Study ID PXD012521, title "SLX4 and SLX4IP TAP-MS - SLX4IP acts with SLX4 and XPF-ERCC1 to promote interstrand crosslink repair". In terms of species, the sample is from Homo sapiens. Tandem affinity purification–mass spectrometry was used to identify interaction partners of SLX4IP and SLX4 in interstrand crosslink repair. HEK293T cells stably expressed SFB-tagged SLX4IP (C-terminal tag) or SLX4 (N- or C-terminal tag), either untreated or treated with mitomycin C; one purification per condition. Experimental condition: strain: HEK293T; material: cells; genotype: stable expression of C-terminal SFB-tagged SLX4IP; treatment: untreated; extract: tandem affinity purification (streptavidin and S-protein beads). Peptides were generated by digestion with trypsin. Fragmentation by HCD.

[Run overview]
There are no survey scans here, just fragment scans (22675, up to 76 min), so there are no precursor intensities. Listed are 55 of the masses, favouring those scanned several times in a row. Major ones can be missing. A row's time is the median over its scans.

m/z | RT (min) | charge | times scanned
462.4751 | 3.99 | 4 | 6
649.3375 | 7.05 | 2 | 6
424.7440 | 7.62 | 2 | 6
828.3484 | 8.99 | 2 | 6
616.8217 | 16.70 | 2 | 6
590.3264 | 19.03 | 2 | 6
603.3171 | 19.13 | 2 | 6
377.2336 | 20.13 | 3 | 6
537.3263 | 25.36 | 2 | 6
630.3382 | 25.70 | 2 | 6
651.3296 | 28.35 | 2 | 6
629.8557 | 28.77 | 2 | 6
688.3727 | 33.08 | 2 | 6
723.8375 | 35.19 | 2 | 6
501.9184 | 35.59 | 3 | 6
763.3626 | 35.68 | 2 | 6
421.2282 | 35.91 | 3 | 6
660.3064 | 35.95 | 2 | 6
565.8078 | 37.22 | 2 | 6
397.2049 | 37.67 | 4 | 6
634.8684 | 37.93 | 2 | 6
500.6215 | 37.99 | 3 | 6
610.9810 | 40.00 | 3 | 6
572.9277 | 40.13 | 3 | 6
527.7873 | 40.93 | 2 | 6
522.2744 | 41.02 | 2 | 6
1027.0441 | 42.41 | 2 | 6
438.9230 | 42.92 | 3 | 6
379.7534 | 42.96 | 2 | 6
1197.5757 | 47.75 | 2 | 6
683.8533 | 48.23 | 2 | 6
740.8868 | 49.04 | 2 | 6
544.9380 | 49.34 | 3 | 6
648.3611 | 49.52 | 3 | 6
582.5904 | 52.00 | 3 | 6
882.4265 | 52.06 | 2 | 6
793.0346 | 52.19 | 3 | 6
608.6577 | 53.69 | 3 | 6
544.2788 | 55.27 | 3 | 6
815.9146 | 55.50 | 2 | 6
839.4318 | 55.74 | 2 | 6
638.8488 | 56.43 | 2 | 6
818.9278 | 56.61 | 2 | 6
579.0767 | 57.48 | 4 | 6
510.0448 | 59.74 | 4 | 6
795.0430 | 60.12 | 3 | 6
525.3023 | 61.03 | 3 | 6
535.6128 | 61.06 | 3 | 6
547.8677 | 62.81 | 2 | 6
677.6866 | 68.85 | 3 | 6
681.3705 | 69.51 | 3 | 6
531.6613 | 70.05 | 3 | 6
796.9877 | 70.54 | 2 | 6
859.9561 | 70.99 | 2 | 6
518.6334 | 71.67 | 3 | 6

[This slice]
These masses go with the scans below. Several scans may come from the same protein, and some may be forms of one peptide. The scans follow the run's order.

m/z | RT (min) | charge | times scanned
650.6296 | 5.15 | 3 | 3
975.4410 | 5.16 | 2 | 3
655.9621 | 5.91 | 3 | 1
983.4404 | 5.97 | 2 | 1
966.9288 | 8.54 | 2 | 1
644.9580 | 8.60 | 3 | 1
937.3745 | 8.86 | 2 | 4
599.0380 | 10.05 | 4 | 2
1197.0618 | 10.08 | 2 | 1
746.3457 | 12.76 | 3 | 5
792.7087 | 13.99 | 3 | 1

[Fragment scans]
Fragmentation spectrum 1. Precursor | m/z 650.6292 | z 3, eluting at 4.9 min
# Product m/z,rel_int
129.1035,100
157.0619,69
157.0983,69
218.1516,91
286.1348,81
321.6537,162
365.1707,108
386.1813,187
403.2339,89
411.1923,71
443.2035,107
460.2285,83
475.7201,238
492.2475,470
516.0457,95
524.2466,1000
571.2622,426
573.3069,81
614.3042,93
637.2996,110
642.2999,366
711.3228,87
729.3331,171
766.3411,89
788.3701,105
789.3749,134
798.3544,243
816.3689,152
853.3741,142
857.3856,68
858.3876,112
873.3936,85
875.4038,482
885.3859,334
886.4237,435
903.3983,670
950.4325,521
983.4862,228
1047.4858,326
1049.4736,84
Call: RNDGQASSSPPSESM[Oxidation]GQAK
Match confidence: very strong
Matched peaks:
- 129.1035: y(1)-H2O
- 218.1516: y(2)
- 286.1348: b(5)++
- 321.6537: b(6)++
- 365.1707: b(7)++
- 386.1813: b(3)
- 403.2339: y(4)
- 411.1923: int(PPSE)
- 443.2035: b(4)
- 475.7201: y(9)++
- 492.2475: y(10)-CH4SO++
- 524.2466: y(10)++
- 571.2622: b(5)
- 573.3069: y(6)-CH4SO
- 614.3042: a(6)
- 637.2996: y(6)
- 642.2999: b(6)
- 711.3228: b(7)-H2O
- 729.3331: b(7)
- 766.3411: y(7)
- 788.3701: a(8)
- 789.3749: y(8)-CH4SO
- 798.3544: b(8)-H2O
- 816.3689: b(8)
- 853.3741: y(8)
- 875.4038: a(9)
- 885.3859: b(9)-H2O
- 903.3983: b(9)
- 950.4325: y(9)
- 983.4862: y(10)-CH4SO
- 1047.4858: y(10)

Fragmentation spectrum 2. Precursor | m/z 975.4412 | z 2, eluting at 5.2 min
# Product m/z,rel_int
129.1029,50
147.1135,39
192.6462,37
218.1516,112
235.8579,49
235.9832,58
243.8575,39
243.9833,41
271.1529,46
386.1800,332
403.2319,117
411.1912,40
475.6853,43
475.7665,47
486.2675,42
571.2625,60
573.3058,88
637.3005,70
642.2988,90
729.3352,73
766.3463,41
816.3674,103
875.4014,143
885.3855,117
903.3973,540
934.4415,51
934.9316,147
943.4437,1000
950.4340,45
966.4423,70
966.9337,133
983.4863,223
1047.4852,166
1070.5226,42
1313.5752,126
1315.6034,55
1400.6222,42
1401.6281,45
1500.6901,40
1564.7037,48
Same neutral mass as scan 1, at another charge and at about the same time. The peaks in common include scan 1's b(8), b(9), y(2), y(4), y(6), y(7), y(9) and y(10).
Call: RNDGQASSSPPSESM[Oxidation]GQAK
Match confidence: very strong
Matched peaks:
- 129.1029: y(1)-H2O
- 147.1135: y(1)
- 218.1516: y(2)
- 271.1529: b(2)
- 386.1800: b(3)
- 403.2319: y(4)
- 411.1912: int(PPSE)
- 486.2675: y(5)-CH4SO
- 571.2625: b(5)
- 573.3058: y(6)-CH4SO
- 637.3005: y(6)
- 642.2988: b(6)
- 729.3352: b(7)
- 766.3463: y(7)
- 816.3674: b(8)
- 875.4014: a(9)
- 885.3855: b(9)-H2O
- 903.3973: b(9)
- 943.4437: prec-CH4SO++
- 950.4340: y(9)
- 966.4423: prec-H2O++
- 966.9337: prec-NH3++
- 983.4863: y(10)-CH4SO
- 1047.4852: y(10)
- 1070.5226: y(11)-CH4SO
- 1313.5752: b(13)
- 1400.6222: b(14)
- 1401.6281: b(14) isotope
- 1564.7037: y(16)

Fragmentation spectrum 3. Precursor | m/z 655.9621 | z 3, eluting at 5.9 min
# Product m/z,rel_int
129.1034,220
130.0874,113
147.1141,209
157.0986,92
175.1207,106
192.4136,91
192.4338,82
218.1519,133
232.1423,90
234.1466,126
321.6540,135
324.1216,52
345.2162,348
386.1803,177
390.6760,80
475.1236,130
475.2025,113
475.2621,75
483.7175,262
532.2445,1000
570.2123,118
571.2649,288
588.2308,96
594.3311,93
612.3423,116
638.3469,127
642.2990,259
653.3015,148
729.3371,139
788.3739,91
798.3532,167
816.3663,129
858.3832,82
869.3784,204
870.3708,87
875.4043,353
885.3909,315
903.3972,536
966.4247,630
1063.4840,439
Relative to scan 2, this peptide measures about 16.00 Da heavier. Shared peaks include scan 2's b(3), b(5), b(6), b(7), b(8), b(9), y(1) and y(2). Moved by the same mass: that scan's y(6) to 653.3015, y(9) to 966.4247, y(10) to 1063.4840.
Call: RNDGQASSSPPSESM[Dioxidation]GQAK
Match confidence: strong
Matched peaks:
- 129.1034: y(1)-H2O
- 130.0874: y(1)-NH3
- 147.1141: y(1)
- 218.1519: y(2)
- 321.6540: b(6)++
- 386.1803: b(3)
- 475.2025: y(9)-NH3++
- 483.7175: y(9)++
- 532.2445: y(10)++
- 571.2649: b(5)
- 642.2990: b(6)
- 653.3015: y(6)
- 729.3371: b(7)
- 788.3739: a(8)
- 798.3532: b(8)-H2O
- 816.3663: b(8)
- 869.3784: y(8)
- 875.4043: a(9)
- 885.3909: b(9)-H2O
- 903.3972: b(9)
- 966.4247: y(9)
- 1063.4840: y(10)

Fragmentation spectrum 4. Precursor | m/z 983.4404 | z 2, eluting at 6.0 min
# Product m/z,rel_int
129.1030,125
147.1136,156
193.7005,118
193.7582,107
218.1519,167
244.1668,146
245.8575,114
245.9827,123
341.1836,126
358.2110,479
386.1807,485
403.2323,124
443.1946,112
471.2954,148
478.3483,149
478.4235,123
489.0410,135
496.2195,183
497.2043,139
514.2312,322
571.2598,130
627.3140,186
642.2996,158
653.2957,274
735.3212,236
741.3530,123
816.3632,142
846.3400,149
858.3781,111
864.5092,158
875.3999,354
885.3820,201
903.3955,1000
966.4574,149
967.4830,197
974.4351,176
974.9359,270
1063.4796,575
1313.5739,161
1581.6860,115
Same neutral mass as scan 3, at another charge and at about the same time. Shared peaks include that scan's b(5), b(6), b(8), b(9), y(1), y(2), y(6) and y(10).
Call: RNDGQASSSPPSESM[Dioxidation]GQAK
Match confidence: strong
Matched peaks:
- 129.1030: y(1)-H2O
- 147.1136: y(1)
- 218.1519: y(2)
- 386.1807: b(3)
- 403.2323: y(4)
- 571.2598: b(5)
- 642.2996: b(6)
- 653.2957: y(6)
- 816.3632: b(8)
- 875.3999: a(9)
- 885.3820: b(9)-H2O
- 903.3955: b(9)
- 974.4351: prec-H2O++
- 974.9359: prec-H2O++ isotope
- 1063.4796: y(10)
- 1313.5739: b(13)

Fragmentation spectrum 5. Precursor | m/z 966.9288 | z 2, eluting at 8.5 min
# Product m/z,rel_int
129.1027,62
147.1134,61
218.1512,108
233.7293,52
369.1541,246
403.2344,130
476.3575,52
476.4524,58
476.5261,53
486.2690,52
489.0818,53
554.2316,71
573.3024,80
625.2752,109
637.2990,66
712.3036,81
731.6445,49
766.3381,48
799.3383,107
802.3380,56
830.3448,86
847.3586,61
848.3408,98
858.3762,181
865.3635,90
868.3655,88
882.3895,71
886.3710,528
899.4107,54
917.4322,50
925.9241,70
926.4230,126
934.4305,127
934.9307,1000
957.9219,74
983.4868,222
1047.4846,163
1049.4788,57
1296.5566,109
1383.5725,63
Compared with scan 1, this peptide measures about 17.02 Da lighter. The peaks in common include that scan's y(2), y(4), y(6), y(7) and y(10). Shifted by that mass: scan 1's b(3) to 369.1541, b(5) to 554.2316, b(6) to 625.2752, b(7) to 712.3036, b(8) to 799.3383.
Call: RN[Ammonia-loss]DGQASSSPPSESM[Oxidation]GQAK
Match confidence: moderate
Matched peaks:
- 129.1027: y(1)-H2O
- 147.1134: y(1)
- 218.1512: y(2)
- 369.1541: b(3)
- 403.2344: y(4)
- 486.2690: y(5)-CH4SO
- 554.2316: b(5)
- 573.3024: y(6)-CH4SO
- 625.2752: b(6)
- 637.2990: y(6)
- 712.3036: b(7)
- 766.3381: y(7)
- 799.3383: b(8)
- 858.3762: a(9)
- 868.3655: b(9)-H2O
- 886.3710: b(9)
- 934.9307: prec-CH4SO++
- 957.9219: prec-H2O++
- 983.4868: y(10)-CH4SO
- 1047.4846: y(10)
- 1296.5566: b(13)
- 1383.5725: b(14)

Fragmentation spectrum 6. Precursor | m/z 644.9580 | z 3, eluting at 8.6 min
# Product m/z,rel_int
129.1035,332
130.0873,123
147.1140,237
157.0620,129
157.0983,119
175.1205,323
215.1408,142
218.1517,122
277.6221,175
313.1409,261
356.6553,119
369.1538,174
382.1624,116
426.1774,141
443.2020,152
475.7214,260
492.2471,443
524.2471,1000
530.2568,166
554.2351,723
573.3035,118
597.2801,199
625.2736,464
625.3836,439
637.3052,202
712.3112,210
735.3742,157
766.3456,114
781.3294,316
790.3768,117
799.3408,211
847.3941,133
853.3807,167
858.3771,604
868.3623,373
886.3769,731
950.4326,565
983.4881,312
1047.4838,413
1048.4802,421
Compared with scan 1, the neutral mass is about 17.01 Da lighter. The peaks in common include that scan's y(2), y(6), y(7), y(8), y(9), y(9)++, y(10) and y(10)++. Shifted by that mass, divided by the ion's charge: scan 1's b(5) to 554.2351, b(5)++ to 277.6221, b(6) to 625.2736, b(6)++ to 313.1409, b(7) to 712.3112.
Call: RN[Ammonia-loss]DGQASSSPPSESM[Oxidation]GQAK
Match confidence: moderate
Matched peaks:
- 129.1035: y(1)-H2O
- 130.0873: y(1)-NH3
- 147.1140: y(1)
- 218.1517: y(2)
- 277.6221: b(5)++
- 313.1409: b(6)++
- 356.6553: b(7)++
- 369.1538: b(3)
- 426.1774: b(4)
- 475.7214: y(9)++
- 492.2471: y(10)-CH4SO++
- 524.2471: y(10)++
- 554.2351: b(5)
- 573.3035: y(6)-CH4SO
- 597.2801: a(6)
- 625.2736: b(6)
- 637.3052: y(6)
- 712.3112: b(7)
- 766.3456: y(7)
- 781.3294: b(8)-H2O
- 799.3408: b(8)
- 853.3807: y(8)
- 858.3771: a(9)
- 868.3623: b(9)-H2O
- 886.3769: b(9)
- 950.4326: y(9)
- 983.4881: y(10)-CH4SO
- 1047.4838: y(10)
- 1048.4802: y(10) isotope

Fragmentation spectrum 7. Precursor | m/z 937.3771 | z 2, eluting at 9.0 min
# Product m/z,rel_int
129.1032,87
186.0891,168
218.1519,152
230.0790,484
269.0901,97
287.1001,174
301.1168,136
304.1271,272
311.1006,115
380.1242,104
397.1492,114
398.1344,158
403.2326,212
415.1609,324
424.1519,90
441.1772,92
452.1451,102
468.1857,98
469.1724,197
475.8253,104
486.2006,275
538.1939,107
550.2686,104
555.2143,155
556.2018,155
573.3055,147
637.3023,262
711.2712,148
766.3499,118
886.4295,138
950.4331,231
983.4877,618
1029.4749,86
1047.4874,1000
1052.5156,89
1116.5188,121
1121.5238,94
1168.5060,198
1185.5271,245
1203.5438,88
Relative to scan 1, the neutral mass is about 76.13 Da lighter. Recurring here: that scan's y(2), y(4), y(6), y(7), y(9) and y(10).
Call: NDGQASSS[Phospho]PPSESM[Oxidation]GQAK
Match confidence: strong
Matched peaks:
- 129.1032: y(1)-H2O
- 186.0891: int(GQ)
- 218.1519: y(2)
- 230.0790: b(2)
- 269.0901: b(3)-H2O
- 287.1001: b(3)
- 301.1168: int(DGQ)
- 397.1492: b(4)-H2O
- 398.1344: b(4)-NH3
- 403.2326: y(4)
- 415.1609: b(4)
- 468.1857: b(5)-H2O
- 469.1724: b(5)-NH3
- 486.2006: b(5)
- 550.2686: y(5)
- 556.2018: b(6)-NH3
- 573.3055: y(6)-CH4SO
- 637.3023: y(6)
- 766.3499: y(7)
- 886.4295: y(9)-CH4SO
- 950.4331: y(9)
- 983.4877: y(10)-CH4SO
- 1029.4749: y(10)-H2O
- 1047.4874: y(10)
- 1116.5188: y(11)-H3PO4
- 1203.5438: y(12)-H3PO4

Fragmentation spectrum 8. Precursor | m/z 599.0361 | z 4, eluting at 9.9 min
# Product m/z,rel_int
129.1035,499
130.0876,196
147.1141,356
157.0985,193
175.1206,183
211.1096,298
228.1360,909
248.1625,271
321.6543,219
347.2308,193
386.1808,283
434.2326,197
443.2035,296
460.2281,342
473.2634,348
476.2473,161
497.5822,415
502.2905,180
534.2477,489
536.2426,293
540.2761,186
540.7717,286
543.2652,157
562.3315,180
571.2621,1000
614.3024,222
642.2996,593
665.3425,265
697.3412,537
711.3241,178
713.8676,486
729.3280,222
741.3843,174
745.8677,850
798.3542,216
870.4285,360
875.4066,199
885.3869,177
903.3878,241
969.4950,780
Relative to scan 2, the neutral mass is about 443.25 Da heavier. Shared peaks include scan 2's b(3), b(5), b(6), b(7), b(9) and y(1).
Call: RNDGQASSSPPSESM[Oxidation]GQAKDSIK
Match confidence: strong
Matched peaks:
- 129.1035: y(1)-H2O
- 130.0876: y(1)-NH3
- 147.1141: y(1)
- 321.6543: b(6)++
- 347.2308: y(3)
- 386.1808: b(3)
- 443.2035: b(4)
- 497.5822: y(14)+++
- 540.7717: y(10)++
- 543.2652: a(5)
- 571.2621: b(5)
- 614.3024: a(6)
- 642.2996: b(6)
- 665.3425: y(13)-CH4SO++
- 697.3412: y(13)++
- 711.3241: b(7)-H2O
- 713.8676: y(14)-CH4SO++
- 729.3280: b(7)
- 745.8677: y(14)++
- 798.3542: b(8)-H2O
- 875.4066: a(9)
- 885.3869: b(9)-H2O
- 903.3878: b(9)

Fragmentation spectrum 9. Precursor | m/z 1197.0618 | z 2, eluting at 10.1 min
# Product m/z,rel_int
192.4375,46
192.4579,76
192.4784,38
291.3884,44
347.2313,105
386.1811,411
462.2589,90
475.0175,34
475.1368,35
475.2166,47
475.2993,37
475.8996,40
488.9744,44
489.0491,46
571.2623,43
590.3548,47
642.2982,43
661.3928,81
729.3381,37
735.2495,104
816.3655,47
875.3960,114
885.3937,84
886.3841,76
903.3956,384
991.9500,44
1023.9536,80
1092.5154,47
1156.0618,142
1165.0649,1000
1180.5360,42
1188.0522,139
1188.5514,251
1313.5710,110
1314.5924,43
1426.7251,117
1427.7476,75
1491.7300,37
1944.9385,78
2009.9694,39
The same neutral mass as scan 8, at another charge and at about the same time. Recurring here: that scan's b(3), b(5), b(6), b(7), b(9) and y(3).
Call: RNDGQASSSPPSESM[Oxidation]GQAKDSIK
Match confidence: very strong
Matched peaks:
- 347.2313: y(3)
- 386.1811: b(3)
- 462.2589: y(4)
- 571.2623: b(5)
- 590.3548: y(5)
- 642.2982: b(6)
- 661.3928: y(6)
- 729.3381: b(7)
- 816.3655: b(8)
- 885.3937: b(9)-H2O
- 903.3956: b(9)
- 1023.9536: b(20)++
- 1165.0649: prec-CH4SO++
- 1188.0522: prec-H2O++
- 1188.5514: prec-NH3++
- 1313.5710: b(13)
- 1426.7251: y(14)-CH4SO

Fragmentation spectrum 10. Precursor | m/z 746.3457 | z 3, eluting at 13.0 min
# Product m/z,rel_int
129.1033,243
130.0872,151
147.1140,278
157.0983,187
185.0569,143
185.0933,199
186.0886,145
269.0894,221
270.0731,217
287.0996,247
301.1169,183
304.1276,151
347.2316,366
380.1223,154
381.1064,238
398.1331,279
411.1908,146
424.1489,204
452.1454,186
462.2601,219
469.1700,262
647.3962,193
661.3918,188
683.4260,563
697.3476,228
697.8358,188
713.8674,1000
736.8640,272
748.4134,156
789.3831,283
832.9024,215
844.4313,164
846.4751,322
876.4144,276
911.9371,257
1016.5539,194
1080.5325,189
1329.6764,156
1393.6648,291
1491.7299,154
Relative to scan 9, this peptide measures about 156.09 Da lighter. Shared peaks include that scan's y(3), y(4) and y(6).
Call: NDGQASSSPPSESM[Oxidation]GQAKDSIK
Match confidence: very strong
Matched peaks:
- 129.1033: y(1)-H2O
- 130.0872: y(1)-NH3
- 147.1140: y(1)
- 157.0983: int(SP-CO)
- 185.0933: int(SP)
- 186.0886: int(GQ)
- 269.0894: b(3)-H2O
- 270.0731: b(3)-NH3
- 287.0996: b(3)
- 301.1169: int(DGQ)
- 347.2316: y(3)
- 398.1331: b(4)-NH3
- 411.1908: int(PPSE)
- 462.2601: y(4)
- 469.1700: b(5)-NH3
- 661.3918: y(6)
- 697.3476: y(13)++
- 736.8640: y(14)-H2O++
- 789.3831: y(15)++
- 832.9024: y(16)++
- 846.4751: y(8)
- 876.4144: y(17)++
- 911.9371: y(18)++
- 1080.5325: y(10)
- 1329.6764: y(13)-CH4SO
- 1393.6648: y(13)

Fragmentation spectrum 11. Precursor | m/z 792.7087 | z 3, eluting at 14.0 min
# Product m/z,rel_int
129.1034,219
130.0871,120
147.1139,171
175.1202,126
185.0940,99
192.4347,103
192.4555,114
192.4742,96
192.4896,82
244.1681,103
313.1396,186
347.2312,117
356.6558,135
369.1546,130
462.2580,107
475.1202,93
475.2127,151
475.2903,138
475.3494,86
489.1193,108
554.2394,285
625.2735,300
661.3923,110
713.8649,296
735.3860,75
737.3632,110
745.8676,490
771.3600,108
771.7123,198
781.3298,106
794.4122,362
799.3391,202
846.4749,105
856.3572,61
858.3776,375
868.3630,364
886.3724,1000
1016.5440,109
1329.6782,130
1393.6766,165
Relative to scan 9, this peptide measures about 17.00 Da lighter. The peaks in common include that scan's y(3), y(4) and y(6). Moved by the same mass: scan 9's b(9) to 886.3724.
Call: RN[Ammonia-loss]DGQASSSPPSESM[Oxidation]GQAKDSIK
Match confidence: moderate
Other candidates: RN[Ammonia-loss]DGQASSSPP[Oxidation]SESMGQAKDSIK [very weak]
Matched peaks (top candidate):
- 129.1034: y(1)-H2O
- 130.0871: y(1)-NH3
- 147.1139: y(1)
- 185.0940: int(SP)
- 313.1396: b(6)++
- 347.2312: y(3)
- 356.6558: b(7)++
- 369.1546: b(3)
- 462.2580: y(4)
- 554.2394: b(5)
- 625.2735: b(6)
- 661.3923: y(6)
- 713.8649: y(14)-CH4SO++
- 745.8676: y(14)++
- 781.3298: b(8)-H2O
- 799.3391: b(8)
- 846.4749: y(8)
- 858.3776: a(9)
- 868.3630: b(9)-H2O
- 886.3724: b(9)
- 1016.5440: y(10)-CH4SO
- 1329.6782: y(13)-CH4SO
- 1393.6766: y(13)

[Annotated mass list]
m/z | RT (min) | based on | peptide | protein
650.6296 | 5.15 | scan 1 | RNDGQASSSPPSESM[Oxidation]GQAK | SLX4IP
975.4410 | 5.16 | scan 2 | RNDGQASSSPPSESM[Oxidation]GQAK | SLX4IP
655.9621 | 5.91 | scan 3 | RNDGQASSSPPSESM[Dioxidation]GQAK | SLX4IP
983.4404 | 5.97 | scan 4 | RNDGQASSSPPSESM[Dioxidation]GQAK | SLX4IP
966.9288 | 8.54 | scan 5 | RN[Ammonia-loss]DGQASSSPPSESM[Oxidation]GQAK (uncertain) | SLX4IP, if the peptide is right
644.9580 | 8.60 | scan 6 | RN[Ammonia-loss]DGQASSSPPSESM[Oxidation]GQAK (uncertain) | SLX4IP, if the peptide is right
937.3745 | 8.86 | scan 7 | NDGQASSS[Phospho]PPSESM[Oxidation]GQAK | SLX4IP
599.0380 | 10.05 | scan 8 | RNDGQASSSPPSESM[Oxidation]GQAKDSIK | SLX4IP
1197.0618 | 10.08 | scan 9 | RNDGQASSSPPSESM[Oxidation]GQAKDSIK | SLX4IP
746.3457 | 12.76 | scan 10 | NDGQASSSPPSESM[Oxidation]GQAKDSIK | SLX4IP
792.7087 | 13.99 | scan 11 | RN[Ammonia-loss]DGQASSSPPSESM[Oxidation]GQAKDSIK (uncertain) | SLX4IP, if the peptide is right

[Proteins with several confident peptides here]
- Scans 1, 2, 3, 4, 7, 8, 9 and 10: 4 peptides of Protein SLX4IP (SLX4IP, Q5VYV7). These scans cover residues 205-227 of its 408 residues. Scans 5, 6 and 11 may belong here too.